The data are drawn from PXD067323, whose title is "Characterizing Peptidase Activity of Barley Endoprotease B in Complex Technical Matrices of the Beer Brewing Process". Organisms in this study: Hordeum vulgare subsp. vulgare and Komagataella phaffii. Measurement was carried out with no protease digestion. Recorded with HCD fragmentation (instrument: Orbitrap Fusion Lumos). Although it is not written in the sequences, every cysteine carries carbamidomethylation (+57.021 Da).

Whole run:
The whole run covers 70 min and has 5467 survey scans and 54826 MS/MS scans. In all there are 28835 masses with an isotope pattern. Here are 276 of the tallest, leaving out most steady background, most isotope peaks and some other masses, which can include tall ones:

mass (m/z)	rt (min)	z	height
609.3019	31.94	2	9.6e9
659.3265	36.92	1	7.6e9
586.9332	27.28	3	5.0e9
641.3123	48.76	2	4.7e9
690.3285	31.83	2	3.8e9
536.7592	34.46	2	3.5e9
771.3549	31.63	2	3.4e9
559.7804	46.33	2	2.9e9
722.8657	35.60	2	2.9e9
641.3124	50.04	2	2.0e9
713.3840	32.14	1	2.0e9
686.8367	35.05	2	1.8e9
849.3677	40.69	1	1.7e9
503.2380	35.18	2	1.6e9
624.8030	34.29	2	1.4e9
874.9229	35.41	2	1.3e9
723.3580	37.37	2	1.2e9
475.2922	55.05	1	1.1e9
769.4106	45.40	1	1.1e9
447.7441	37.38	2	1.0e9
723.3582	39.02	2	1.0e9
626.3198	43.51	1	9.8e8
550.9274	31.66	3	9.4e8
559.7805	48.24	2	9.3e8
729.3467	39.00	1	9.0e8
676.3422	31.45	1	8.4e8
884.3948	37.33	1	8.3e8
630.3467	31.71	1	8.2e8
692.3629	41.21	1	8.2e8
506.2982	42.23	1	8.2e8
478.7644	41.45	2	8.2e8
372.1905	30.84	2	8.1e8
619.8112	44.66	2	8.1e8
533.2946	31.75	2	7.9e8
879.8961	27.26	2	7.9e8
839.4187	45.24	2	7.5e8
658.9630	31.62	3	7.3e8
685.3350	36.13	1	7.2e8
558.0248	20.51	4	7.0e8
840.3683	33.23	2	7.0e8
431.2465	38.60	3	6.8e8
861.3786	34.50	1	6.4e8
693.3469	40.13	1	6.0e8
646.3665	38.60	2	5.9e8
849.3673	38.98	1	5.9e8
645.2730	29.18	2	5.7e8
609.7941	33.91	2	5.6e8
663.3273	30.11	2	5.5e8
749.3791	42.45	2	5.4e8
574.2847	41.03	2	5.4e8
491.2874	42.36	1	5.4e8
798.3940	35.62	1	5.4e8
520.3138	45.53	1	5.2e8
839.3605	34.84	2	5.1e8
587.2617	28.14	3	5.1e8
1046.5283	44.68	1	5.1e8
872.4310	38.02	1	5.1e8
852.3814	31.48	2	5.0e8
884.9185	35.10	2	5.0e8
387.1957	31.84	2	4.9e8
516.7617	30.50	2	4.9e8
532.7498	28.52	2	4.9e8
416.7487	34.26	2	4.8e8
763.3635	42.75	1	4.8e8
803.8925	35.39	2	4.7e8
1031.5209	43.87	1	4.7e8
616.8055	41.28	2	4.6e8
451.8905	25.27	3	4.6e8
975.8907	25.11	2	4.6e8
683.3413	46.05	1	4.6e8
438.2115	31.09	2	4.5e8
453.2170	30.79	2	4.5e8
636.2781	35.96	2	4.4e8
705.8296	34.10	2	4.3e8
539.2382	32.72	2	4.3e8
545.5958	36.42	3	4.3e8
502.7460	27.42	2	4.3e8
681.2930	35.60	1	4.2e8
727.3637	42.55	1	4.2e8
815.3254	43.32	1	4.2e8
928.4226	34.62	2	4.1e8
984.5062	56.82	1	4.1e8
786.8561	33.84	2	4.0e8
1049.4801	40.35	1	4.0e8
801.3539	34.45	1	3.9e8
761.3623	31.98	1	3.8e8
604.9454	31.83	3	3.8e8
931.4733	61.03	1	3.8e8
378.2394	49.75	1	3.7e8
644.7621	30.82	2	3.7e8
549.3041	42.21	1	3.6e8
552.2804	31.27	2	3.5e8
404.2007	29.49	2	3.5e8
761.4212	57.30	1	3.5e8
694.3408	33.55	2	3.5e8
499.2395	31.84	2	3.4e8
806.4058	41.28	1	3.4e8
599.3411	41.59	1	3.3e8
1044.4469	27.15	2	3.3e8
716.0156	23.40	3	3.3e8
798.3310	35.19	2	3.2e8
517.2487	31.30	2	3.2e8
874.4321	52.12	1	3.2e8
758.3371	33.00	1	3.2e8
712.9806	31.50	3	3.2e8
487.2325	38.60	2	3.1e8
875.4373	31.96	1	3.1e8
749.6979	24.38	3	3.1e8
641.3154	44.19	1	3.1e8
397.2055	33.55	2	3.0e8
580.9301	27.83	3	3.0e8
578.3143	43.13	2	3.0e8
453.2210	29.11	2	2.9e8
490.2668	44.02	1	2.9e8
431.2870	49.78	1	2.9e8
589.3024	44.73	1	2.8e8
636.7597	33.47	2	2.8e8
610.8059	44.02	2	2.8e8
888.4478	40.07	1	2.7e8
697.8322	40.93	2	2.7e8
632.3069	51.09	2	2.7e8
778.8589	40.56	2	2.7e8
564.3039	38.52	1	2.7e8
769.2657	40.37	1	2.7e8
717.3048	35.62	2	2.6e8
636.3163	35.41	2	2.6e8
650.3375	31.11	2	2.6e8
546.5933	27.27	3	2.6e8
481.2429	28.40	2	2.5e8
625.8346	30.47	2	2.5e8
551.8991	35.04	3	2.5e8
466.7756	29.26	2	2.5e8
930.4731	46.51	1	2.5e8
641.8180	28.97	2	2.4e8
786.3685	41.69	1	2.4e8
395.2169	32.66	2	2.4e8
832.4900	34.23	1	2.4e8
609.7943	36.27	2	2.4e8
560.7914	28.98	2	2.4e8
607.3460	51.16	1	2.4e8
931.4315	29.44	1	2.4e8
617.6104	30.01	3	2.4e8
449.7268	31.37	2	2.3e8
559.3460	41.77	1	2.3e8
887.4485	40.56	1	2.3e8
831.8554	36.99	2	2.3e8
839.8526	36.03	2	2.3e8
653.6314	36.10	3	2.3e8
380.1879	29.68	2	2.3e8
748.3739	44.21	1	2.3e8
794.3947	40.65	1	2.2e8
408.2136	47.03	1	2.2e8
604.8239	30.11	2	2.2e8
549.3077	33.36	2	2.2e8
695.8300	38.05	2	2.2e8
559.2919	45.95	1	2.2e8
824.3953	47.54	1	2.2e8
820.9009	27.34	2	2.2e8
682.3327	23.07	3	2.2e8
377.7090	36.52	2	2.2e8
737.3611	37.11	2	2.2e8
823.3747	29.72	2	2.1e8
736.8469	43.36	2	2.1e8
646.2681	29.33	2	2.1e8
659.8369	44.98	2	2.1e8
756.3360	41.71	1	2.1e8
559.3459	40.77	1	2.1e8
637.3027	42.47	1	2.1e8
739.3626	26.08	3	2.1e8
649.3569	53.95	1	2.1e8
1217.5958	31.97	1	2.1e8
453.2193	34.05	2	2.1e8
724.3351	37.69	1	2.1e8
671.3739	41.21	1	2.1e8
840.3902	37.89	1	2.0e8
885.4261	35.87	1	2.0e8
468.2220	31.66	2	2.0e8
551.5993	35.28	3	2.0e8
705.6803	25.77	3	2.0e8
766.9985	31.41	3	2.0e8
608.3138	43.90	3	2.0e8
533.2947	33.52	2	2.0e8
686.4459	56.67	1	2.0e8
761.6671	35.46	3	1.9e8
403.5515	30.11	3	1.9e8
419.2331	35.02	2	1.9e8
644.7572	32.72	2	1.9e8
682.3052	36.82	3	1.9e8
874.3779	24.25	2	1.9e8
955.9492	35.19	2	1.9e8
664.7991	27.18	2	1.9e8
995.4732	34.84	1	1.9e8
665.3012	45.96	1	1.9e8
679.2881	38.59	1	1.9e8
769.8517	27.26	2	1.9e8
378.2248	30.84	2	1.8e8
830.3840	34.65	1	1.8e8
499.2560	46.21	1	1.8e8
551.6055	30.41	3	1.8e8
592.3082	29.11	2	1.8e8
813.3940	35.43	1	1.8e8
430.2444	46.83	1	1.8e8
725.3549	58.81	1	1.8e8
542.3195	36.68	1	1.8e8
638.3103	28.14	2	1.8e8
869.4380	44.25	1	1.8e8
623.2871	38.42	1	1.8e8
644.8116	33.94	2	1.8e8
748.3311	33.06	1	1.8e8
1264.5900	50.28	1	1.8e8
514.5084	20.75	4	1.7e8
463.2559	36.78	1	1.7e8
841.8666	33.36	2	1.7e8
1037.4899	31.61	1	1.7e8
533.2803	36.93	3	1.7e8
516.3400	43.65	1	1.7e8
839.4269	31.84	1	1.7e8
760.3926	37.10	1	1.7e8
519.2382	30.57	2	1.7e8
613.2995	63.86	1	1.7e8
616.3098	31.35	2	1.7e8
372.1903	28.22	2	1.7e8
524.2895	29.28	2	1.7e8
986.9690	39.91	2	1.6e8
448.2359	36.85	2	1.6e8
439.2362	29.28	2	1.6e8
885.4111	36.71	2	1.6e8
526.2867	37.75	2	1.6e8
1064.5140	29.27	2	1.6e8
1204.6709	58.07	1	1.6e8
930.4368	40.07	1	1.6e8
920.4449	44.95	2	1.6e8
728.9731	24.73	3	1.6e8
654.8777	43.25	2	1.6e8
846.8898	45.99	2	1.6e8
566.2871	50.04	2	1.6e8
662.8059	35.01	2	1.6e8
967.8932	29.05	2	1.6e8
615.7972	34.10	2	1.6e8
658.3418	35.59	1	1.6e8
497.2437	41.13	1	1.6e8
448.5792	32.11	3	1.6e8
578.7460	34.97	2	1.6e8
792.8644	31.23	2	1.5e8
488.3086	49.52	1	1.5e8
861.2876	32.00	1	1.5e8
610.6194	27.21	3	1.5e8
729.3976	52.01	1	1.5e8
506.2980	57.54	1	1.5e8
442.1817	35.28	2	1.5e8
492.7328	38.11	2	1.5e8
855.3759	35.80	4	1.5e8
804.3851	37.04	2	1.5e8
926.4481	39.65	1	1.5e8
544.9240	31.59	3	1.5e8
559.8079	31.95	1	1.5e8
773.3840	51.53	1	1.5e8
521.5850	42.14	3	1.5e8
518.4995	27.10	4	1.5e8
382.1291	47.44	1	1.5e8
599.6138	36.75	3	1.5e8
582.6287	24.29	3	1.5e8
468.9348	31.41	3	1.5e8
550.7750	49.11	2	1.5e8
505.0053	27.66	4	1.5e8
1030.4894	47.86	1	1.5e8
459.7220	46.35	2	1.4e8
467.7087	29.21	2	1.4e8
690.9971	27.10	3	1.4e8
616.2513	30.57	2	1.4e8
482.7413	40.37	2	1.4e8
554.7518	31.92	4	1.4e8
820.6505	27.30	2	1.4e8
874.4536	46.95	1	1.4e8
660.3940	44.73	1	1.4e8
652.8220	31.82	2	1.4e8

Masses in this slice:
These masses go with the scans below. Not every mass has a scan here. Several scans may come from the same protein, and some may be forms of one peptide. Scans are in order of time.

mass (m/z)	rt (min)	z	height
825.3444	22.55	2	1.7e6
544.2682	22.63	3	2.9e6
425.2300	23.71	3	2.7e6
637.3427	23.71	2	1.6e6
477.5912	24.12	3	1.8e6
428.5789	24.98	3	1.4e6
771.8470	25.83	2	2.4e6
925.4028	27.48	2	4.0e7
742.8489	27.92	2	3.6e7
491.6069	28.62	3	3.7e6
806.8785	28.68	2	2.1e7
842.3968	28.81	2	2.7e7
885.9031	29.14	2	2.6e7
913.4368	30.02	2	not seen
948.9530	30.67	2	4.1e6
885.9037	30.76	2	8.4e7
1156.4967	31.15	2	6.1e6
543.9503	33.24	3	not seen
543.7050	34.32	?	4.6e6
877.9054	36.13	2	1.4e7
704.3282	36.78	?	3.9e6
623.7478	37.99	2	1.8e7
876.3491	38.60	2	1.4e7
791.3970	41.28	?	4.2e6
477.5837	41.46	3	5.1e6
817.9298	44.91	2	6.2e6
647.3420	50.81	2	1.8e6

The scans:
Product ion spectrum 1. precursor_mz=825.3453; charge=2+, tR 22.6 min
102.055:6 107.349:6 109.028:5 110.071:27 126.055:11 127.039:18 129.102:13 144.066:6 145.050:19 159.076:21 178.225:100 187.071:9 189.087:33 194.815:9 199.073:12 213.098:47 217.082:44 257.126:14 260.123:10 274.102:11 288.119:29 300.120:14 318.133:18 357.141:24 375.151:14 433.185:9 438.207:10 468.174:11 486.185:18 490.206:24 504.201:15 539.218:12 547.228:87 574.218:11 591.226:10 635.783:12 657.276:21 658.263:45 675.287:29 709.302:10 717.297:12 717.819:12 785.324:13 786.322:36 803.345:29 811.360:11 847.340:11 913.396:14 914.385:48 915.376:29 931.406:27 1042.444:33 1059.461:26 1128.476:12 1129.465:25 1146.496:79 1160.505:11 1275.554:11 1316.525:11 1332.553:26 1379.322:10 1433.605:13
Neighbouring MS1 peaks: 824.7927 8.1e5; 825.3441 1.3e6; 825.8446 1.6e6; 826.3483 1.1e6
Candidate peptides:
  SETGESQQQQGGGYHG - very strong, 99%
Peak assignments:
102.055,imm E
110.071,imm H
159.076,int TG
187.071,int GE
189.087,a2
199.073,b2-H2O
213.098,y2
217.082,b2
257.126,int QQ
274.102,int GES
288.119,int ETG
300.120,b3-H2O
318.133,b3
357.141,b4-H2O
375.151,b4
433.185,y4
486.185,b5-H2O
490.206,y5
504.201,b5
547.228,y6
591.226,b6
658.263,y7-NH3
675.287,y7
786.322,y8-NH3
803.345,y8
847.340,b8
914.385,y9-NH3
931.406,y9
1042.444,y10-NH3
1059.461,y10
1128.476,y11-H2O
1129.465,y11-NH3
1146.496,y11
1275.554,y12
1332.553,y13
1433.605,y14

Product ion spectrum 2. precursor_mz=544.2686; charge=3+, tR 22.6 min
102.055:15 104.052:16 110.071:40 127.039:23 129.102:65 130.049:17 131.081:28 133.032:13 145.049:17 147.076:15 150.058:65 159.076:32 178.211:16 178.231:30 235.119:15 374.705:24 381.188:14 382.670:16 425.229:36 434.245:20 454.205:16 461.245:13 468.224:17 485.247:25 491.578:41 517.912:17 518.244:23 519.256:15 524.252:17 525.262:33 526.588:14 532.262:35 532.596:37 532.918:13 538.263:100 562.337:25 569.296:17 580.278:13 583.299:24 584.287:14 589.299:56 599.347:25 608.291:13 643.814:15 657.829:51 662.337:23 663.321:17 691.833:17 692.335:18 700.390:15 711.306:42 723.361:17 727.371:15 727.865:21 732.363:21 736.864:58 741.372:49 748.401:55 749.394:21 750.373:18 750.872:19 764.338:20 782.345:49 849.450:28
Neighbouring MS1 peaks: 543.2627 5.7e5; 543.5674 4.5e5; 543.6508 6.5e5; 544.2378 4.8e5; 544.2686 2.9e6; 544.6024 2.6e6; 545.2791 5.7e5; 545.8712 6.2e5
Candidate peptides:
  GTGTHGAEATGEKKGVM - very strong, 99%
Peak assignments:
102.055,imm E
104.052,imm M
110.071,imm H
131.081,a2
150.058,y1
159.076,b2
374.705,y7²⁺
382.670,b9-H2O²⁺
425.229,y8²⁺
434.245,y4
454.205,b5
491.578,y15³⁺
525.262,y10²⁺
538.263,p-H2O³⁺
562.337,y5
589.299,y12²⁺
657.829,y13²⁺
663.321,b14²⁺
691.833,b15²⁺
692.335,b15²⁺ M+1
711.306,b8
727.865,y15-H2O²⁺
732.363,b16-H2O²⁺
736.864,y15²⁺
741.372,b16²⁺
748.401,y7
764.338,b9-H2O
782.345,b9
849.450,y8

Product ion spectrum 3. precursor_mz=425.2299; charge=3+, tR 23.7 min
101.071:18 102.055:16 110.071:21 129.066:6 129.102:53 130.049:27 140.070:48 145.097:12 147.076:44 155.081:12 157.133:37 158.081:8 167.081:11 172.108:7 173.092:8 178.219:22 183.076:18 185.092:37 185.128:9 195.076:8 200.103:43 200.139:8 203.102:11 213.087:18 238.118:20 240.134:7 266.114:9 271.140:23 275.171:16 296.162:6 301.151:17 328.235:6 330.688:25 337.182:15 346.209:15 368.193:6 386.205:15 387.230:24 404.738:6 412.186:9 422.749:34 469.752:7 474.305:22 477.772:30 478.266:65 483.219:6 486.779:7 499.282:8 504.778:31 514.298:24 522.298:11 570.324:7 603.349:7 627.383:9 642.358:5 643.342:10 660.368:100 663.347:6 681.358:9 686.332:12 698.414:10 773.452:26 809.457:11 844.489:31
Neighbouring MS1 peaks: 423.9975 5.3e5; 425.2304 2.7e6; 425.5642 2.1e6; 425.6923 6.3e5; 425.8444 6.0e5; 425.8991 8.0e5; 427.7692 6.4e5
Candidate peptides:
  ETAQAIGEKAKQ - very strong, 99%
Peak assignments:
101.071,imm Q
102.055,a1
129.066,y1-H2O
130.049,y1-NH3
145.097,int TA-CO
147.076,y1
155.081,int TA-H2O
157.133,int AI-CO
172.108,int AQ-CO
173.092,int TA
185.128,int AI
200.103,int AQ
200.139,int KA
203.102,a2
213.087,b2-H2O
271.140,int AQA
275.171,y2
301.151,int TAQ
328.235,int KAK
330.688,y6²⁺
346.209,y3
386.205,int GEKA
387.230,y7²⁺
412.186,b4-H2O
422.749,y8²⁺
474.305,y4
477.772,y9-H2O²⁺
478.266,y9-NH3²⁺
483.219,b5-H2O
486.779,y9²⁺
522.298,y10²⁺
603.349,y5
642.358,y6-H2O
643.342,y6-NH3
660.368,y6
773.452,y7
844.489,y8

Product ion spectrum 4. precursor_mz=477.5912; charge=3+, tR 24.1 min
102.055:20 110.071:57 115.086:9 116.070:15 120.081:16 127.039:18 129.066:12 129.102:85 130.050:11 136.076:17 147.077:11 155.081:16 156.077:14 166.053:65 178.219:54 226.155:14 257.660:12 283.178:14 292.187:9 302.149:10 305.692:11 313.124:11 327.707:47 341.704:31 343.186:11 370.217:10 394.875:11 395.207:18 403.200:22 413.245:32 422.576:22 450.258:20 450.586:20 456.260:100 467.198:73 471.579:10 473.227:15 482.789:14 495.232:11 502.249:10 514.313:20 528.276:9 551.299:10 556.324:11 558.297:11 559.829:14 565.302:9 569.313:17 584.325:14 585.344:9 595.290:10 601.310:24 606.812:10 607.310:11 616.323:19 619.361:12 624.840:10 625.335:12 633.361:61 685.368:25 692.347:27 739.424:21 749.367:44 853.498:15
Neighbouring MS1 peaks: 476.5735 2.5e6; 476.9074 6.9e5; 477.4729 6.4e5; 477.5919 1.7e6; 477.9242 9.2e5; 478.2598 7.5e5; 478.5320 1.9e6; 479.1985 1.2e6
Candidate peptides:
  TKRQPAGPKPGFM[Oxidation] - very strong, 99%
Peak assignments:
102.055,y1-CH4SO
120.081,imm F
166.053,y1
257.660,b4²⁺
283.178,int GPK
302.149,int PGF
313.124,y2
341.704,b6²⁺
370.217,b7²⁺
403.200,y4-CH4SO
456.260,p-CH4SO³⁺
467.198,y4
482.789,b9²⁺
514.313,b4
559.829,b11²⁺
569.313,y11-CH4SO²⁺
595.290,y5
601.310,y11²⁺
624.840,b12-NH3²⁺
633.361,b12²⁺
685.368,y7-CH4SO
692.347,y6
739.424,b7
749.367,y7

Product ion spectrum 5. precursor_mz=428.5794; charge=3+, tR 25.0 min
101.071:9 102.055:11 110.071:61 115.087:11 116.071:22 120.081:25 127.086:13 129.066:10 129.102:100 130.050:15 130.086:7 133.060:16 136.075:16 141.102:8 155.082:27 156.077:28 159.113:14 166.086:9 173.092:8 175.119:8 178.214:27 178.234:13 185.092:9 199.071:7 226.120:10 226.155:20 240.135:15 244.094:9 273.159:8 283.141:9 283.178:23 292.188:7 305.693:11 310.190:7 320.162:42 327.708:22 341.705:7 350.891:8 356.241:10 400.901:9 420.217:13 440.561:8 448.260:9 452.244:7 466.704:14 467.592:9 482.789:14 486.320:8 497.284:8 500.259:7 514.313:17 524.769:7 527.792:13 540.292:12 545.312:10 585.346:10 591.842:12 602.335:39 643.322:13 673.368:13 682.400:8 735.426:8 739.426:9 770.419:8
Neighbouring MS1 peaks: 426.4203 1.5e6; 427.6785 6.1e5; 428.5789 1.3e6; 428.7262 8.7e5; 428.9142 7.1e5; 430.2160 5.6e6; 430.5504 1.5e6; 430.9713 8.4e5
Against scan 4, the neutral mass is about 147.04 Da lighter. The peaks in common include scan 4's b4, b6²⁺, b7 and b9²⁺. Shifted by that mass: that scan's y2 to 166.086 (y1 here), y4 to 320.162 (y3 here), y5 to 448.260 (y4 here), y6 to 545.312 (y5 here), y7 to 602.335 (y6 here).
Candidate peptides:
  TKRQPAGPKPGF - very strong, 99%
Peak assignments:
101.071,imm Q
120.081,imm F
166.086,y1
226.120,int PAG
273.159,y5²⁺
283.178,int GPK
320.162,y3
341.705,b6²⁺
448.260,y4
482.789,b9²⁺
497.284,b4-NH3
514.313,b4
527.792,y10²⁺
545.312,y5
591.842,y11²⁺
602.335,y6
673.368,y7
682.400,b6
739.426,b7
770.419,y8

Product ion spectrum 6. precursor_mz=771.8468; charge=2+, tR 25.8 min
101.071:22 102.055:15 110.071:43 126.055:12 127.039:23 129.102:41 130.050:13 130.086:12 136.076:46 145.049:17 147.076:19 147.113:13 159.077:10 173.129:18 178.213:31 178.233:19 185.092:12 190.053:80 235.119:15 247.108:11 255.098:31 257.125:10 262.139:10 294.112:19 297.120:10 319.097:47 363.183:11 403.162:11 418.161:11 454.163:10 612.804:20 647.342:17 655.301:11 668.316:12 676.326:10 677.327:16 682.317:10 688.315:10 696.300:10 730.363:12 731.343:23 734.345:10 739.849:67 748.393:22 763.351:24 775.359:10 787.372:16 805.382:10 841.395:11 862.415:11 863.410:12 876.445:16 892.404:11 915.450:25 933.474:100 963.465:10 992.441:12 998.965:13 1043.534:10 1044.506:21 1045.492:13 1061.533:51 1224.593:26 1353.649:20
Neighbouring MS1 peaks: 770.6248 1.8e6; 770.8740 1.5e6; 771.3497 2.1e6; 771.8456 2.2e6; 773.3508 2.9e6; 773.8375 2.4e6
Candidate peptides:
  [Acetyl]-M[Oxidation]EYQGQTGRATDK - very strong, 99%
Peak assignments:
101.071,imm Q
102.055,imm E
129.102,y1-H2O
130.086,y1-NH3
136.076,imm Y
147.113,y1
159.077,int TG
190.053,b1
255.098,b2-CH4SO
262.139,y2
319.097,b2
363.183,y3
418.161,b3-CH4SO
454.163,a3
612.804,y11²⁺
647.342,y6
668.316,y12-H2O²⁺
677.327,y12²⁺
739.849,p-CH4SO²⁺
748.393,y7
876.445,y8
915.450,y9-H2O
933.474,y9
1043.534,y10-H2O
1044.506,y10-NH3
1061.533,y10
1224.593,y11
1353.649,y12

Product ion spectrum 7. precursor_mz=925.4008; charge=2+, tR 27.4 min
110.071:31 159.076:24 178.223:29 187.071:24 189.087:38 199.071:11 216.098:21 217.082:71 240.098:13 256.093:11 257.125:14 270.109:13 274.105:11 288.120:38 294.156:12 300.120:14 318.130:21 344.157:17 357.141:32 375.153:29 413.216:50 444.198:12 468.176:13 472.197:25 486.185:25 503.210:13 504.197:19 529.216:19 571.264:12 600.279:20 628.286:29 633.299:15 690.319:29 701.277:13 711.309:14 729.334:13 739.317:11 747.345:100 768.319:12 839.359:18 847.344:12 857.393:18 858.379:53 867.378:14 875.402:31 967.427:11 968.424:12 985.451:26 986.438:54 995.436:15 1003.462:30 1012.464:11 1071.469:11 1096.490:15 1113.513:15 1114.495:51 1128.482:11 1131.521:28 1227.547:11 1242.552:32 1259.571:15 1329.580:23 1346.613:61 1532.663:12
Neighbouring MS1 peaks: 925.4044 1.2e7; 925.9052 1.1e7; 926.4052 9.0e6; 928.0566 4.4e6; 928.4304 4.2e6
Compared with scan 1, this peptide measures about 200.11 Da heavier. Shared peaks include that scan's b2, b3, b4, b5 and b8. Shifted by that mass: that scan's y2 to 413.216 (y4 here), y4 to 633.299 (y6 here), y5 to 690.319 (y7 here), y6 to 747.345 (y8 here), y7 to 875.402 (y9 here).
Candidate peptides:
  SETGESQQQQGGGYHGVT - very strong, 99%
Peak assignments:
110.071,imm H
159.076,int TG
187.071,int GE
189.087,a2
199.071,b2-H2O
216.098,int SQ
217.082,b2
256.093,int GES-H2O
257.125,int QQ
270.109,int ETG-H2O
274.105,int GES
288.120,int ETG
294.156,int HGV
300.120,b3-H2O
318.130,b3
344.157,int SQQ
357.141,b4-H2O
375.153,b4
413.216,y4
486.185,b5-H2O
504.197,b5
633.299,y6
690.319,y7
701.277,b7-H2O
729.334,y8-H2O
747.345,y8
847.344,b8
857.393,y9-H2O
858.379,y9-NH3
875.402,y9
985.451,y10-H2O
986.438,y10-NH3
1003.462,y10
1113.513,y11-H2O
1114.495,y11-NH3
1131.521,y11
1242.552,y12-NH3
1259.571,y12
1329.580,y13-NH3
1346.613,y13
1532.663,y15

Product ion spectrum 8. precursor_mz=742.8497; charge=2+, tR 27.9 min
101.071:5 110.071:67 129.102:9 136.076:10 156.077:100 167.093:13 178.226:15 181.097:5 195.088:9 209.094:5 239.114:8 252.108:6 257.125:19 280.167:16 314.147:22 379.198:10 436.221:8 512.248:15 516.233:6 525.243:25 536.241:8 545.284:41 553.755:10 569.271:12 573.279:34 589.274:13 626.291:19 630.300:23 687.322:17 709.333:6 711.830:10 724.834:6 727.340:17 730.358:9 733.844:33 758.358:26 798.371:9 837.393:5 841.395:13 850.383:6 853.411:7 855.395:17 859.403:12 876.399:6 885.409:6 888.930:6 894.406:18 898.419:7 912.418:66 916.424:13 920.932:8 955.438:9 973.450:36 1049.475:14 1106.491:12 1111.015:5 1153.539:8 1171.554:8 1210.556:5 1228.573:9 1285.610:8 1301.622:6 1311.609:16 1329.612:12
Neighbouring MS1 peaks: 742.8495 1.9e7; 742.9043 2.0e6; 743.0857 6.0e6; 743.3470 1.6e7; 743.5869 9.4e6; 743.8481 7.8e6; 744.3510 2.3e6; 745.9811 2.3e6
Candidate peptides:
  [Gln->pyro-Glu]-QPVAGHGGATGGPTGTH - very strong, 99%
Peak assignments:
101.071,imm Q
110.071,imm H
156.077,y1
167.093,int GH-CO
181.097,a2
195.088,int GH
209.094,b2
239.114,y2-H2O
252.108,int GHG
257.125,y2
280.167,a3
314.147,y3
379.198,b4
436.221,b5
512.248,y5
516.233,y12-H2O²⁺
525.243,y12²⁺
545.284,a6
553.755,y13²⁺
569.271,y6
573.279,b6
589.274,y14²⁺
626.291,y7
630.300,b7
687.322,b8
709.333,y8-H2O
727.340,y8
733.844,p-H2O²⁺
758.358,b9
798.371,y9
837.393,y10-H2O
841.395,b10-H2O
855.395,y10
859.403,b10
894.406,y11-H2O
898.419,b11-H2O
912.418,y11
916.424,b11
955.438,b12-H2O
973.450,b12
1049.475,y12
1106.491,y13
1153.539,b14-H2O
1171.554,b14
1210.556,b15-H2O
1228.573,b15
1301.622,a16
1311.609,b16-H2O
1329.612,b16

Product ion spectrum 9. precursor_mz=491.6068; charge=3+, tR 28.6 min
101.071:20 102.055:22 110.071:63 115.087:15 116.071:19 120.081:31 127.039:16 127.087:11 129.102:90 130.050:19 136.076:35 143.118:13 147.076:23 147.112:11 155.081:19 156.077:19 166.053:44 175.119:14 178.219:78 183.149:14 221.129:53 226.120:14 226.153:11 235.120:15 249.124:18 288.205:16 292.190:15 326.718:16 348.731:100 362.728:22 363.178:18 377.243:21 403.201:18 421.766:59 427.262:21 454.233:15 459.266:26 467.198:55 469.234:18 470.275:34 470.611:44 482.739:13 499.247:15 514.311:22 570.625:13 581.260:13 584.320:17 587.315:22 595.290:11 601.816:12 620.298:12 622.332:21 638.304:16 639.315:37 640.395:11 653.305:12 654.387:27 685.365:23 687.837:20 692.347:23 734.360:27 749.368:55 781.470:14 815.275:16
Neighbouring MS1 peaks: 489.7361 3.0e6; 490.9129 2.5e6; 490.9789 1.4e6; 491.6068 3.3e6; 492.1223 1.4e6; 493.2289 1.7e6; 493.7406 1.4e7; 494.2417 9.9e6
Candidate peptides:
  TKRQPLGPKPGFM[Oxidation] - very strong, 99%
Peak assignments:
101.071,imm Q
102.055,y1-CH4SO
120.081,imm F
166.053,y1
249.124,y2-CH4SO
362.728,b6²⁺
403.201,y4-CH4SO
467.198,y4
470.275,p-CH4SO³⁺
470.611,p-CH4SO³⁺ M+1
514.311,b4
595.290,y5
622.332,y11²⁺
654.387,b12²⁺
685.365,y7-CH4SO
692.347,y6
749.368,y7
781.470,b7

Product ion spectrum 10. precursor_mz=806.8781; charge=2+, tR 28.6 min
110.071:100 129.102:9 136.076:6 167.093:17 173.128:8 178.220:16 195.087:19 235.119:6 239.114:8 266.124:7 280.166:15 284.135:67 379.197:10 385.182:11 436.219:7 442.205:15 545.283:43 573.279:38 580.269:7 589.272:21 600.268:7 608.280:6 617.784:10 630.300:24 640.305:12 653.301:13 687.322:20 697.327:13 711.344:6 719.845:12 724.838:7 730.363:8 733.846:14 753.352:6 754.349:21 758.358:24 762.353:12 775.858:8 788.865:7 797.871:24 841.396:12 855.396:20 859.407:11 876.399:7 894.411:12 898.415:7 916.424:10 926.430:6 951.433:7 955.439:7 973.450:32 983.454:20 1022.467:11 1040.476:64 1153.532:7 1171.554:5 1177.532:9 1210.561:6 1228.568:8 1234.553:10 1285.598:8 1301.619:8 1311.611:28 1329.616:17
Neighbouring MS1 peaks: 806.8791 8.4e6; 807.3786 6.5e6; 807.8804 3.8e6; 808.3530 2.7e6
Against scan 8, this peptide measures about 128.06 Da heavier. Recurring here: that scan's b8, b9, b10, b11, b12, b14, b15 and b16. Shifted by that mass: that scan's y1 to 284.135 (y3 here), y2 to 385.182 (y4 here), y3 to 442.205 (y5 here), y5 to 640.305 (y7 here), y6 to 697.327 (y8 here).
Candidate peptides:
  [Gln->pyro-Glu]-QPVAGHGGATGGPTGTHGA - very strong, 99%
Peak assignments:
110.071,imm H
167.093,int GH-CO
195.087,int GH
239.114,int TH
266.124,y3-H2O
280.166,a3
284.135,y3
379.197,b4
385.182,y4
436.219,b5
442.205,y5
545.283,a6
573.279,b6
580.269,y14-H2O²⁺
589.272,y14²⁺
617.784,y15²⁺
630.300,b7
640.305,y7
653.301,y16²⁺
687.322,b8
697.327,y8
724.838,b17-H2O²⁺
730.363,a9
733.846,b17²⁺
753.352,b18-H2O²⁺
754.349,y9
758.358,b9
762.353,b18²⁺
797.871,p-H2O²⁺
841.396,b10-H2O
855.396,y10
859.407,b10
898.415,b11-H2O
916.424,b11
926.430,y11
955.439,b12-H2O
973.450,b12
983.454,y12
1022.467,y13-H2O
1040.476,y13
1153.532,b14-H2O
1171.554,b14
1177.532,y14
1210.561,b15-H2O
1228.568,b15
1234.553,y15
1301.619,a16
1311.611,b16-H2O
1329.616,b16

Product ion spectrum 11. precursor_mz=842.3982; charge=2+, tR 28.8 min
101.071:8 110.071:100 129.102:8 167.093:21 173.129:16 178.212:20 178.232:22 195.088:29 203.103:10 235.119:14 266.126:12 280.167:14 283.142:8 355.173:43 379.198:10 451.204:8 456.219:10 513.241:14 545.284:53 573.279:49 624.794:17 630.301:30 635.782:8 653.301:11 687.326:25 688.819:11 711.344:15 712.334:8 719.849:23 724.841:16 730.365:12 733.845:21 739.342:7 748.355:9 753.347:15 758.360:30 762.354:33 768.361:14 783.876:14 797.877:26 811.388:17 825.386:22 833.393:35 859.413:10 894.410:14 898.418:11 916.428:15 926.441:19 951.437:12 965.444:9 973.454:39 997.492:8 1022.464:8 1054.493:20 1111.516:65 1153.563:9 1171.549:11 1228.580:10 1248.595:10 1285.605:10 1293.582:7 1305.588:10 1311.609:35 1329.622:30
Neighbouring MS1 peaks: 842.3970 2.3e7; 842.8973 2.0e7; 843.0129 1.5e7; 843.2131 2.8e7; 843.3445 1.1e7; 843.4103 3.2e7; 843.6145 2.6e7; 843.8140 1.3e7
Relative to scan 10, the neutral mass is about 71.04 Da heavier. Shared peaks include scan 10's b10, b11, b12, b14, b15, b16, b17²⁺ and b18²⁺. Moved by the same mass: scan 10's y3 to 355.173 (y4 here), y4 to 456.219 (y5 here), y5 to 513.241 (y6 here), y7 to 711.344 (y8 here), y8 to 768.361 (y9 here).
Candidate peptides:
  [Gln->pyro-Glu]-QPVAGHGGATGGPTGTHGAA - very strong, 99%
Peak assignments:
101.071,imm Q
110.071,imm H
167.093,int GH-CO
195.088,int GH
266.126,int AGH
280.167,a3
355.173,y4
379.198,b4
456.219,y5
513.241,y6
545.284,a6
573.279,b6
624.794,y15²⁺
630.301,b7
653.301,y16²⁺
687.326,b8
688.819,y17²⁺
711.344,y8
724.841,b17-H2O²⁺
730.365,a9
733.845,b17²⁺
753.347,b18-H2O²⁺
758.360,b9
762.354,b18²⁺
768.361,y9
797.877,b19²⁺
825.386,y10
833.393,p-H2O²⁺
859.413,b10
898.418,b11-H2O
916.428,b11
926.441,y11
973.454,b12
1054.493,y13
1111.516,y14
1171.549,b14
1228.580,b15
1305.588,y16
1311.609,b16-H2O
1329.622,b16

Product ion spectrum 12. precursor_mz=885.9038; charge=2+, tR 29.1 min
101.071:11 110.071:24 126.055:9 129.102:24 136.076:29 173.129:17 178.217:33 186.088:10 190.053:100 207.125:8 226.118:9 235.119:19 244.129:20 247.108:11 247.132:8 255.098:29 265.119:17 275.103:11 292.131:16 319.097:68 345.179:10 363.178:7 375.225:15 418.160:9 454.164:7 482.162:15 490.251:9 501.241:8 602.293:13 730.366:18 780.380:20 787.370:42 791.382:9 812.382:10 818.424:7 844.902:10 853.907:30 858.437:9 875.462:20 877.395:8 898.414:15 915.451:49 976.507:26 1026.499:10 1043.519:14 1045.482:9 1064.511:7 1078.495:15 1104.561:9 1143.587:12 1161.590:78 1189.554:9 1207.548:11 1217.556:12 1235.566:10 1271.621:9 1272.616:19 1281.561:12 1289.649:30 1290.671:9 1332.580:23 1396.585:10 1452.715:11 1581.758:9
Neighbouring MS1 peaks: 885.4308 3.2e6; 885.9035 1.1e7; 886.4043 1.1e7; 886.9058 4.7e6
Relative to scan 6, the neutral mass is about 228.11 Da heavier. Shared peaks include scan 6's b1 and b2. Shifted by that mass: scan 6's y1 to 375.225 (y3 here), y2 to 490.251 (y4 here), y6 to 875.462 (y8 here), y7 to 976.507 (y9 here), y8 to 1104.561 (y10 here).
Candidate peptides:
  [Acetyl]-M[Oxidation]EYQGQTGRATDKVE - very strong, 99%
Peak assignments:
101.071,imm Q
136.076,imm Y
186.088,int QG
190.053,b1
244.129,int DK
247.132,y2
255.098,b2-CH4SO
292.131,int YQ
319.097,b2
345.179,int TDK
375.225,y3
418.160,b3-CH4SO
454.164,a3
482.162,b3
490.251,y4
791.382,y14²⁺
812.382,b14²⁺
853.907,p-CH4SO²⁺
858.437,y8-NH3
875.462,y8
877.395,p-NH3²⁺
976.507,y9
1104.561,y10
1143.587,y11-H2O
1161.590,y11
1217.556,b11-CH4SO
1272.616,y12-NH3
1281.561,b11
1289.649,y12
1332.580,b12-CH4SO
1396.585,b12
1452.715,y13
1581.758,y14

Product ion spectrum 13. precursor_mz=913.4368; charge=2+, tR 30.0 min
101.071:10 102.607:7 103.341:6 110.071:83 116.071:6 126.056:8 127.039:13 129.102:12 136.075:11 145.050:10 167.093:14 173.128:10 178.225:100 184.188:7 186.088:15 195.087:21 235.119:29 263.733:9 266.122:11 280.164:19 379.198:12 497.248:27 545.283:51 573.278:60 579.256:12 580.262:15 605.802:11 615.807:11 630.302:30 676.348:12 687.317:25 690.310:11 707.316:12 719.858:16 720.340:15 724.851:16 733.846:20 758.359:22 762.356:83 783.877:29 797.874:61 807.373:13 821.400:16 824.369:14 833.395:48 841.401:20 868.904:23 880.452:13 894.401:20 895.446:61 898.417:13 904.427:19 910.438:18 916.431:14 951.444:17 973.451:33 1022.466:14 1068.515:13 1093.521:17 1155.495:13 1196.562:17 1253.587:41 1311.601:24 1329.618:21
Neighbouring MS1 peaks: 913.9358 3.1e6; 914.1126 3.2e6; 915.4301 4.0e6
Relative to scan 11, this peptide measures about 142.08 Da heavier. Shared peaks include that scan's b8, b9, b11, b12, b16, b17²⁺, b18²⁺ and b19²⁺. Shifted by that mass: that scan's y4 to 497.248 (y6 here), y9 to 910.438 (y11 here), y11 to 1068.515 (y13 here), y13 to 1196.562 (y15 here), y14 to 1253.587 (y16 here).
Candidate peptides:
  [Gln->pyro-Glu]-QPVAGHGGATGGPTGTHGAAAA - very strong, 99%
Peak assignments:
101.071,imm Q
110.071,imm H
167.093,int GH-CO
186.088,int GGA
195.087,int GH
280.164,a3
379.198,b4
497.248,y6
545.283,a6
573.278,b6
630.302,b7
687.317,b8
733.846,b17²⁺
758.359,b9
762.356,b18²⁺
797.874,b19²⁺
833.395,b20²⁺
841.401,b10-H2O
868.904,b21²⁺
898.417,b11-H2O
904.427,p-H2O²⁺
910.438,y11
916.431,b11
973.451,b12
1068.515,y13
1196.562,y15
1253.587,y16
1311.601,b16-H2O
1329.618,b16

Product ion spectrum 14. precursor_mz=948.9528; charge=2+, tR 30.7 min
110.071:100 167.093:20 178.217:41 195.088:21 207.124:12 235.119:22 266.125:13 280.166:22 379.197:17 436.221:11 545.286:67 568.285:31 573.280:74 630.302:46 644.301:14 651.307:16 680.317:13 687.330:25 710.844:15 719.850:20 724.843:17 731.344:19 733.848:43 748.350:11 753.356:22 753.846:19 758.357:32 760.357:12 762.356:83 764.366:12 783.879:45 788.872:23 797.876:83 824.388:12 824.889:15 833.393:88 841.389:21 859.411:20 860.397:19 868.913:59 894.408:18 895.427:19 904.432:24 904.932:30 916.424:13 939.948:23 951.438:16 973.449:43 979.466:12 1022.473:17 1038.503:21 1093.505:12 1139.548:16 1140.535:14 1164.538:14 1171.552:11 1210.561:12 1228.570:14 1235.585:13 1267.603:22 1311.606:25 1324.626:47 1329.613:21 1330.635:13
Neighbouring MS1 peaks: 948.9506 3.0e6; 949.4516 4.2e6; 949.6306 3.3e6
Compared with scan 13, the neutral mass is about 71.03 Da heavier. Shared peaks include that scan's b11, b12, b16, b17²⁺, b18²⁺, b19²⁺, b20²⁺ and b21²⁺. Shifted by that mass: that scan's y6 to 568.285 (y7 here), y13 to 1139.548 (y14 here), y15 to 1267.603 (y16 here), y16 to 1324.626 (y17 here).
Candidate peptides:
  [Gln->pyro-Glu]-QPVAGHGGATGGPTGTHGAAAAA - very strong, 99%
Peak assignments:
110.071,imm H
167.093,int GH-CO
195.088,int GH
266.125,int AGH
280.166,a3
379.197,b4
436.221,b5
545.286,a6
568.285,y7
573.280,b6
630.302,b7
687.330,b8
724.843,b17-H2O²⁺
731.344,y18²⁺
733.848,b17²⁺
753.356,b18-H2O²⁺
753.846,b18-NH3²⁺
758.357,b9
762.356,b18²⁺
788.872,b19-H2O²⁺
797.876,b19²⁺
824.388,b20-H2O²⁺
824.889,b20-NH3²⁺
833.393,b20²⁺
841.389,b10-H2O
859.411,b10
860.397,b21-NH3²⁺
868.913,b21²⁺
895.427,b22-H2O²⁺
904.432,b22²⁺
904.932,b22²⁺ M+1
916.424,b11
939.948,p-H2O²⁺
973.449,b12
1038.503,y13
1139.548,y14
1171.552,b14
1228.570,b15
1267.603,y16
1311.606,b16-H2O
1324.626,y17
1329.613,b16

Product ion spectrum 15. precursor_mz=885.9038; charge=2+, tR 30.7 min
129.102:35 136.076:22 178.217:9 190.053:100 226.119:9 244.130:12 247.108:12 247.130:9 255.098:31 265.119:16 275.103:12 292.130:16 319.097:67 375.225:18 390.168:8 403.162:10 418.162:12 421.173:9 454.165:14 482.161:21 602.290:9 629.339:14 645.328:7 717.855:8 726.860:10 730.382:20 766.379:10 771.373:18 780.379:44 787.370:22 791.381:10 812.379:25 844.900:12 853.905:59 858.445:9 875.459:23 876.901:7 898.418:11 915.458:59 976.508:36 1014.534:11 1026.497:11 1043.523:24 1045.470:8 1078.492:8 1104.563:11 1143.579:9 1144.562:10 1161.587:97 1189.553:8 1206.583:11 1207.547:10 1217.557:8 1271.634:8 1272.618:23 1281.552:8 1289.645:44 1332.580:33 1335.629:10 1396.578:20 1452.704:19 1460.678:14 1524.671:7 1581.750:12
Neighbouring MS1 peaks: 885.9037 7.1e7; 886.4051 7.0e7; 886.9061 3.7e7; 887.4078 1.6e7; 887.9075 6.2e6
Same precursor as scan 12, but 2 min later. Shared peaks include that scan's y8, y9, y10, y11, y12, y13, y14 and y14²⁺.
Candidate peptides:
  [Acetyl]-M[Oxidation]EYQGQTGRATDKVE - very strong, 99%
Peak assignments:
136.076,imm Y
190.053,b1
244.130,int DK
247.130,y2
255.098,b2-CH4SO
292.130,int YQ
319.097,b2
375.225,y3
403.162,int EYQ-H2O
418.162,b3-CH4SO
421.173,int EYQ
454.165,a3
482.161,b3
645.328,y12²⁺
717.855,y13-H2O²⁺
726.860,y13²⁺
791.381,y14²⁺
812.379,b14²⁺
853.905,p-CH4SO²⁺
858.445,y8-NH3
875.459,y8
876.901,p-H2O²⁺
976.508,y9
1045.470,b9-CH4SO
1104.563,y10
1143.579,y11-H2O
1144.562,y11-NH3
1161.587,y11
1217.557,b11-CH4SO
1271.634,y12-H2O
1272.618,y12-NH3
1281.552,b11
1289.645,y12
1332.580,b12-CH4SO
1396.578,b12
1452.704,y13
1460.678,b13-CH4SO
1524.671,b13
1581.750,y14

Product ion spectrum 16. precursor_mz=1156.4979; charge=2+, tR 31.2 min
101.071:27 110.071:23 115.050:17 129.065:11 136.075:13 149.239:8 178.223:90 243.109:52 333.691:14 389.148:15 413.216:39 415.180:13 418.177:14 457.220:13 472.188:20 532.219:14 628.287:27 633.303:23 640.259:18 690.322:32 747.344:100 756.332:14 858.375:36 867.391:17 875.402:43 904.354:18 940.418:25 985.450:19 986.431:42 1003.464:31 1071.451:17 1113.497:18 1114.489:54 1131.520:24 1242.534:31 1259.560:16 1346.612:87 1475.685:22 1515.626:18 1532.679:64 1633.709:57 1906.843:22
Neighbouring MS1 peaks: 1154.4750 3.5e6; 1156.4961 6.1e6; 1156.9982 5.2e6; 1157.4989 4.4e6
Against scan 7, this peptide measures about 462.19 Da heavier. Recurring here: scan 7's y6, y7, y8, y9, y10, y11, y13 and y15.
Candidate peptides:
  GGQYGSETGESQQQQGGGYHGVT - very strong, 99%
Peak assignments:
101.071,imm Q
110.071,imm H
115.050,b2
136.075,imm Y
243.109,b3
389.148,b4-NH3
413.216,y4
457.220,int YHGV
532.219,b6-H2O
633.303,y6
690.322,y7
747.344,y8
858.375,y9-NH3
875.402,y9
985.450,y10-H2O
986.431,y10-NH3
1003.464,y10
1114.489,y11-NH3
1131.520,y11
1346.612,y13
1532.679,y15

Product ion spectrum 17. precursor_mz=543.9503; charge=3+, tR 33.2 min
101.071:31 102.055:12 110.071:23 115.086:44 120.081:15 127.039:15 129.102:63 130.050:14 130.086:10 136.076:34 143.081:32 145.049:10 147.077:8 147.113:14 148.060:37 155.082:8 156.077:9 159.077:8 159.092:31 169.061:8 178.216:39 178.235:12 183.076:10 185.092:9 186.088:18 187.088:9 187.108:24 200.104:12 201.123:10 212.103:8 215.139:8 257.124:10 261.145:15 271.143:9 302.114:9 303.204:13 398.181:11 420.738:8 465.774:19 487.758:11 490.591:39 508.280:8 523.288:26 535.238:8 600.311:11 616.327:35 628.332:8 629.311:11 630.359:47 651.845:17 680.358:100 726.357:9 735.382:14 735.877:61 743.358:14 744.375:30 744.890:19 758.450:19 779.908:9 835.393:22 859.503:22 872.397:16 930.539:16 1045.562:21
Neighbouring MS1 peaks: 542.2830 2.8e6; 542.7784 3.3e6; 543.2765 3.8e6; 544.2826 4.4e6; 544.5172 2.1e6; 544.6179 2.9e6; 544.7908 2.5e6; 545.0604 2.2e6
Candidate peptides:
  AAQGAWDATKGAAQGVK - very strong, 99%
Peak assignments:
101.071,imm Q
115.086,a2
129.102,y1-H2O
130.086,y1-NH3
143.081,b2
147.113,y1
159.092,imm W
186.088,int QG
200.104,int AQ
257.124,int AQG
271.143,b3
302.114,int WD
303.204,y3
465.774,y10²⁺
523.288,y11²⁺
616.327,y12²⁺
630.359,y7
651.845,y13²⁺
680.358,y14²⁺
735.382,y15-H2O²⁺
735.877,y15-NH3²⁺
758.450,y8
779.908,y16²⁺
859.503,y9
872.397,b9
930.539,y10
1045.562,y11

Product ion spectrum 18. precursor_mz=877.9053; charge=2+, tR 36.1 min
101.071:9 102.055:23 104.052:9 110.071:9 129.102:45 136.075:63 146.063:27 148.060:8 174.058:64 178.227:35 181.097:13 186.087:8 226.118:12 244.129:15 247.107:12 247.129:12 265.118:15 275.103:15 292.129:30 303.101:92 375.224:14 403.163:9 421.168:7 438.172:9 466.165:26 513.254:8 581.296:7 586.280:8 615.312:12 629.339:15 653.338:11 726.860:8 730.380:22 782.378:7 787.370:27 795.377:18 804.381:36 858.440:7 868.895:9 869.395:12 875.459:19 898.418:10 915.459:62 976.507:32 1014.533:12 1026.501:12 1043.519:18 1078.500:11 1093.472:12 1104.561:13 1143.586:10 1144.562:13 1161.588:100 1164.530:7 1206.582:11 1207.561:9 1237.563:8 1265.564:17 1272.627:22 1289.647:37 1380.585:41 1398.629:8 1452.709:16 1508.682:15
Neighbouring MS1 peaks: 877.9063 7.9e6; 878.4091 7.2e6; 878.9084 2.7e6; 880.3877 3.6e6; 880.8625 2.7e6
Against scan 12, this peptide measures about 16.00 Da lighter. The peaks in common include scan 12's y2, y3, y8, y9, y10, y11, y12 and y13. Shifted by that mass: scan 12's b1 to 174.058, b2 to 303.101, b3 to 466.165, b11 to 1265.564, b12 to 1380.585.
Candidate peptides:
  [Acetyl]-MEYQGQTGRATDKVE - very strong, 99%
Peak assignments:
101.071,imm Q
102.055,imm E
104.052,imm M
136.075,imm Y
146.063,a1
148.060,y1
174.058,b1
186.087,int QG
244.129,int DK
247.129,y2
275.103,a2
292.129,int YQ
303.101,b2
375.224,y3
438.172,a3
466.165,b3
581.296,y11²⁺
726.860,y13²⁺
782.378,y14-H2O²⁺
795.377,b14-H2O²⁺
804.381,b14²⁺
858.440,y8-NH3
868.895,p-H2O²⁺
869.395,p-NH3²⁺
875.459,y8
976.507,y9
1093.472,b9
1104.561,y10
1143.586,y11-H2O
1144.562,y11-NH3
1161.588,y11
1237.563,a11
1265.564,b11
1272.627,y12-NH3
1289.647,y12
1380.585,b12
1452.709,y13
1508.682,b13

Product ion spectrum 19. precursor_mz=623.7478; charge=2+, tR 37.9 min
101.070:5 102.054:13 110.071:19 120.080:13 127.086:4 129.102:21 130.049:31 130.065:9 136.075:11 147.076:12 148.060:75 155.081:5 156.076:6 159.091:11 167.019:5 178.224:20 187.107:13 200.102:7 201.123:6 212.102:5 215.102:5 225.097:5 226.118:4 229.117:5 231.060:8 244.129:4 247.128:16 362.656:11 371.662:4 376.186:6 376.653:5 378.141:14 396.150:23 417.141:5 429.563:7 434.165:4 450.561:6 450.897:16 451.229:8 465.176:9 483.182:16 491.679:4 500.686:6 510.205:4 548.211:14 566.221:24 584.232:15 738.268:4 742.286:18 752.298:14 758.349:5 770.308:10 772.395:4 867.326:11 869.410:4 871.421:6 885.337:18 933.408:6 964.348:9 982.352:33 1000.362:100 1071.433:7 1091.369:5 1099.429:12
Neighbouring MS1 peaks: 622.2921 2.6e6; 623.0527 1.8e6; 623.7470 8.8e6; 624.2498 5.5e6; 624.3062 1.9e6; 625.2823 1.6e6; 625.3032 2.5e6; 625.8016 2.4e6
Candidate peptides:
  EEHSTWDDVE - very strong, 98%
Peak assignments:
102.054,a1
110.071,imm H
130.049,y1-H2O
148.060,y1
159.091,imm W
187.107,int DV-CO
215.102,int DV
225.097,int HS
229.117,y2-H2O
231.060,int DD
247.128,y2
376.653,b6-H2O²⁺
378.141,b3-H2O
396.150,b3
417.141,int WDD
434.165,b7-H2O²⁺
465.176,b4-H2O
483.182,b4
491.679,b8-H2O²⁺
500.686,b8²⁺
566.221,b5-H2O
584.232,b5
752.298,b6-H2O
770.308,b6
867.326,b7-H2O
885.337,b7
982.352,b8-H2O
1000.362,b8
1071.433,a9
1099.429,b9

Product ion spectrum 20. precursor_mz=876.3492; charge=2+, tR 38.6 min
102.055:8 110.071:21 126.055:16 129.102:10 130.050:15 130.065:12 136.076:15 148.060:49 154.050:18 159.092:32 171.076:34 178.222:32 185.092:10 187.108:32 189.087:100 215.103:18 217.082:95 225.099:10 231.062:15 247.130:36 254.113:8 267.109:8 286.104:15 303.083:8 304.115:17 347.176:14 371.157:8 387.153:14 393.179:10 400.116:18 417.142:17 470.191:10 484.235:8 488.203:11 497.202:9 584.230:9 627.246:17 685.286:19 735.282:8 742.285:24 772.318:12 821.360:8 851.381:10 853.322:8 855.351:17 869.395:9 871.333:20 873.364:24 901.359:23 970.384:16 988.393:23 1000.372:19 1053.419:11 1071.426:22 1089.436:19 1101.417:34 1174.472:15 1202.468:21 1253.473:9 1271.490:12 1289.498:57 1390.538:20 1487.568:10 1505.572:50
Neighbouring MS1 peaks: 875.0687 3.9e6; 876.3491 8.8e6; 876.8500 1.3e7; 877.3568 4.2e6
Against scan 19, the neutral mass is about 505.20 Da heavier. The peaks in common include that scan's y1 and y2. Moved by the same mass: scan 19's b3 to 901.359 (b8 here), b4 to 988.393 (b9 here), b5 to 1089.436 (b10 here), b7 to 1390.538 (b12 here), b8 to 1505.572 (b13 here).
Candidate peptides:
  SESTTEEHSTWDDVE - very strong, 98%
Peak assignments:
102.055,imm E
110.071,imm H
130.050,y1-H2O
148.060,y1
159.092,imm W
187.108,int DV-CO
189.087,a2
215.103,int DV
217.082,b2
225.099,int HS
231.062,int DD
247.130,y2
267.109,int EH
286.104,b3-H2O
304.115,b3
387.153,b4-H2O
417.142,int WDD
488.203,b5-H2O
497.202,int TEEH
873.364,a8
901.359,b8
970.384,b9-H2O
988.393,b9
1071.426,b10-H2O
1089.436,b10
1390.538,b12
1487.568,b13-H2O
1505.572,b13

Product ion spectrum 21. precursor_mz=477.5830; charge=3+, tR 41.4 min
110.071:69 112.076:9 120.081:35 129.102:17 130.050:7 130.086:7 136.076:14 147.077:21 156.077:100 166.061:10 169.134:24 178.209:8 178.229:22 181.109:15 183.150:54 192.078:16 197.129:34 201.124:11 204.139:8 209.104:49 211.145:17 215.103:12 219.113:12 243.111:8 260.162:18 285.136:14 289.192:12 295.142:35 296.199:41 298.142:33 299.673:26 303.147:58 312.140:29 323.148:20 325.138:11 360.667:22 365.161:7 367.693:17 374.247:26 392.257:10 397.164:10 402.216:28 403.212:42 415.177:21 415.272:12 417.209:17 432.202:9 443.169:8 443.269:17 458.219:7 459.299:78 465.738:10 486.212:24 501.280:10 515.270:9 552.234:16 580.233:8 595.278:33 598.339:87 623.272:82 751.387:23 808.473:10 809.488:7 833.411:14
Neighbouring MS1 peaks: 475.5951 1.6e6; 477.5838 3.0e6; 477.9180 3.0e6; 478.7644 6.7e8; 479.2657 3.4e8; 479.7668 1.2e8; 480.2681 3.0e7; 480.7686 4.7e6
Candidate peptides:
  AHNYHPLPVVFH - very strong, 99%
Peak assignments:
110.071,imm H
120.081,imm F
136.076,imm Y
156.077,y1
169.134,int PV-CO
181.109,a2
183.150,int PL-CO
197.129,int PV
209.104,b2
211.145,int PL
285.136,y2-H2O
296.199,int PVV
299.673,y5²⁺
303.147,y2
312.140,b5²⁺
323.148,b3
360.667,b6²⁺
402.216,y3
415.177,int HNY
417.209,b7²⁺
443.269,int PVVF
458.219,a4
465.738,b8²⁺
486.212,b4
501.280,y4
515.270,b9²⁺
552.234,int HNYH
595.278,a5
598.339,y5
623.272,b5
808.473,y7
833.411,b7

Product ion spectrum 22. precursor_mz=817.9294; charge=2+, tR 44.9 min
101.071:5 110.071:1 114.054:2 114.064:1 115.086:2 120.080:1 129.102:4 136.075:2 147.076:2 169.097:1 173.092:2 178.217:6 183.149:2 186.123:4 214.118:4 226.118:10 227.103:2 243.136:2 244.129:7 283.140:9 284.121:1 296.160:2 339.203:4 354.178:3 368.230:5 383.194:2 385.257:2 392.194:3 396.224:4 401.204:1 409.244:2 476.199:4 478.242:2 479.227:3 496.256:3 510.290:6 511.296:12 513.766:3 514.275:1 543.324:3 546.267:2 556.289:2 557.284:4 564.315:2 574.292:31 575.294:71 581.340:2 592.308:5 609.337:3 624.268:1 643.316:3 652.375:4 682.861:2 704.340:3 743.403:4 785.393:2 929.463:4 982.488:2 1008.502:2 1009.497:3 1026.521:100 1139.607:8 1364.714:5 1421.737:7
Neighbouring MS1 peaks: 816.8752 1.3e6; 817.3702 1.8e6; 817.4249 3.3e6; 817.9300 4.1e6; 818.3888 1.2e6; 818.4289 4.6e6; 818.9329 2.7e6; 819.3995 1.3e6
Candidate peptides:
  NVGPQIPGEAEGTPLR - very strong, 99%
Peak assignments:
101.071,imm Q
186.123,a2
214.118,b2
226.118,int PQ
283.140,int GPQ
339.203,int PQI
368.230,y3-NH3
385.257,y3
396.224,int GPQI
478.242,b5-H2O
479.227,b5-NH3
496.256,b5
513.766,y10²⁺
543.324,y5
581.340,a6
592.308,b6-NH3
609.337,b6
682.861,y13²⁺
743.403,y7
929.463,y9
1008.502,y10-H2O
1009.497,y10-NH3
1026.521,y10
1139.607,y11
1364.714,y13
1421.737,y14

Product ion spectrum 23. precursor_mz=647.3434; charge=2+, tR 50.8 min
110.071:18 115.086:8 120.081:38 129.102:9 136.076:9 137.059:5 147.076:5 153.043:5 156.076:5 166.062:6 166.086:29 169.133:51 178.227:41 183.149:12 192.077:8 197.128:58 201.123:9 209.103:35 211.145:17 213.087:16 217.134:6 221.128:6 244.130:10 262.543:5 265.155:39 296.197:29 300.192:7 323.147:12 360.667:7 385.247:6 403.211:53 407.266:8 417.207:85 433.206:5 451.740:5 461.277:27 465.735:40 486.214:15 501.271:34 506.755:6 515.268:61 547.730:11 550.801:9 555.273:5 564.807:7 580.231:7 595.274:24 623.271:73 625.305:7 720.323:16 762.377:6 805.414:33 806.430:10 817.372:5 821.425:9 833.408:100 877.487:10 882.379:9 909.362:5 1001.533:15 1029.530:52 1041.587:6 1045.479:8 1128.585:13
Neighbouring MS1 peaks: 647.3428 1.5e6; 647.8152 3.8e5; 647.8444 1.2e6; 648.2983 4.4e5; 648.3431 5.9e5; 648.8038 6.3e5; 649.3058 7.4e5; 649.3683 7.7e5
Relative to scan 21, the neutral mass is about 137.05 Da lighter. Shared peaks include that scan's b3, b4, b5, b6²⁺, b7, b7²⁺, b8²⁺ and b9²⁺. Moved by the same mass: that scan's y2 to 166.086 (y1 here), y3 to 265.155 (y2 here), y5 to 461.277 (y4 here).
Candidate peptides:
  AHNYHPLPVVF - very strong, 98%
Peak assignments:
110.071,imm H
120.081,imm F
136.076,imm Y
166.086,y1
169.133,int PV-CO
183.149,int PL-CO
197.128,int PV
209.103,b2
211.145,int PL
265.155,y2
296.197,int PVV
323.147,b3
360.667,b6²⁺
407.266,int PLPV
417.207,b7²⁺
461.277,y4
465.735,b8²⁺
486.214,b4
506.755,b9-NH3²⁺
515.268,b9²⁺
564.807,b10²⁺
595.274,a5
623.271,b5
720.323,b6
805.414,a7
833.408,b7
1001.533,a9
1029.530,b9

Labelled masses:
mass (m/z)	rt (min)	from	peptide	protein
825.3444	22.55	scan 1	SETGESQQQQGGGYHG	Predicted protein (F2EJF0)
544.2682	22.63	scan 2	GTGTHGAEATGEKKGVM	Dehydrin (A0A287S8C1)
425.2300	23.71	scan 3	ETAQAIGEKAKQ	Uncharacterized protein (A0A8I6WZY3)
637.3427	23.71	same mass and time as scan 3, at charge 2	ETAQAIGEKAKQ	Uncharacterized protein (A0A8I6WZY3)
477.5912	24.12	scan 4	TKRQPAGPKPGFM[Oxidation]	Predicted protein (F2CTM9)
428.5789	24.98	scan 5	TKRQPAGPKPGF	Predicted protein (F2CTM9)
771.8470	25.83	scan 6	[Acetyl]-M[Oxidation]EYQGQTGRATDK	Dehydrin (A0A287S8C1)
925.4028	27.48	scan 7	SETGESQQQQGGGYHGVT	Predicted protein (F2EJF0)
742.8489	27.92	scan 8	[Gln->pyro-Glu]-QPVAGHGGATGGPTGTH	Dehydrin (A0A287S8C1)
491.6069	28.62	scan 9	TKRQPLGPKPGFM[Oxidation]	a variant or close relative of Predicted protein (F2CTM9)
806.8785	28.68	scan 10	[Gln->pyro-Glu]-QPVAGHGGATGGPTGTHGA	Dehydrin (A0A287S8C1)
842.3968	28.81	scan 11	[Gln->pyro-Glu]-QPVAGHGGATGGPTGTHGAA	Dehydrin (A0A287S8C1)
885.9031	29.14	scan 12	[Acetyl]-M[Oxidation]EYQGQTGRATDKVE	Dehydrin (A0A287S8C1)
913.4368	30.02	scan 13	[Gln->pyro-Glu]-QPVAGHGGATGGPTGTHGAAAA	Dehydrin (A0A287S8C1)
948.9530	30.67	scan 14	[Gln->pyro-Glu]-QPVAGHGGATGGPTGTHGAAAAA	Dehydrin (A0A287S8C1)
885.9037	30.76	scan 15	[Acetyl]-M[Oxidation]EYQGQTGRATDKVE	Dehydrin (A0A287S8C1)
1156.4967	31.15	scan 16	GGQYGSETGESQQQQGGGYHGVT	Predicted protein (F2EJF0)
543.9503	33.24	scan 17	AAQGAWDATKGAAQGVK	Uncharacterized protein (A0A8I6WZY3)
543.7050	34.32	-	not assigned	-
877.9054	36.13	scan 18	[Acetyl]-MEYQGQTGRATDKVE	Dehydrin (A0A287S8C1)
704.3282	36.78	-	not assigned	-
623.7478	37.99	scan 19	EEHSTWDDVE	Uncharacterized protein (A0A8I6WZY3)
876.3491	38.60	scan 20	SESTTEEHSTWDDVE	Uncharacterized protein (A0A8I6WZY3)
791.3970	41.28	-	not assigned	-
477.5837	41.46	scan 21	AHNYHPLPVVFH	CAR2
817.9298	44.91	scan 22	NVGPQIPGEAEGTPLR	CAR2
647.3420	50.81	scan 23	AHNYHPLPVVF	CAR2

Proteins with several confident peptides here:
- Scans 1, 7 and 16: 3 peptides of Predicted protein (F2EJF0, Hordeum vulgare). These scans cover residues 134-156 of its 224 residues.
- Scans 2, 6, 8, 10, 11, 12, 13, 14, 15 and 18: 8 peptides of Dehydrin (LOC123452064, A0A287S8C1, Hordeum vulgare). These scans cover residues 1-15, 19-41 and 113-129 of its 141 residues.
- Scans 3, 17, 19 and 20: 4 peptides of Uncharacterized protein (LOC123430733, A0A8I6WZY3, Hordeum vulgare). These scans cover residues 247-275 and 280-294 of its 320 residues.
- Scans 4, 5 and 9: 3 peptides of Predicted protein (F2CTM9, Hordeum vulgare) or of its close relatives.
- Scans 21, 22 and 23: 3 peptides of Ornithine aminotransferase (CAR2, F2QWH8, Komagataella phaffii). These scans cover residues 21-32 and 172-187 of its 434 residues.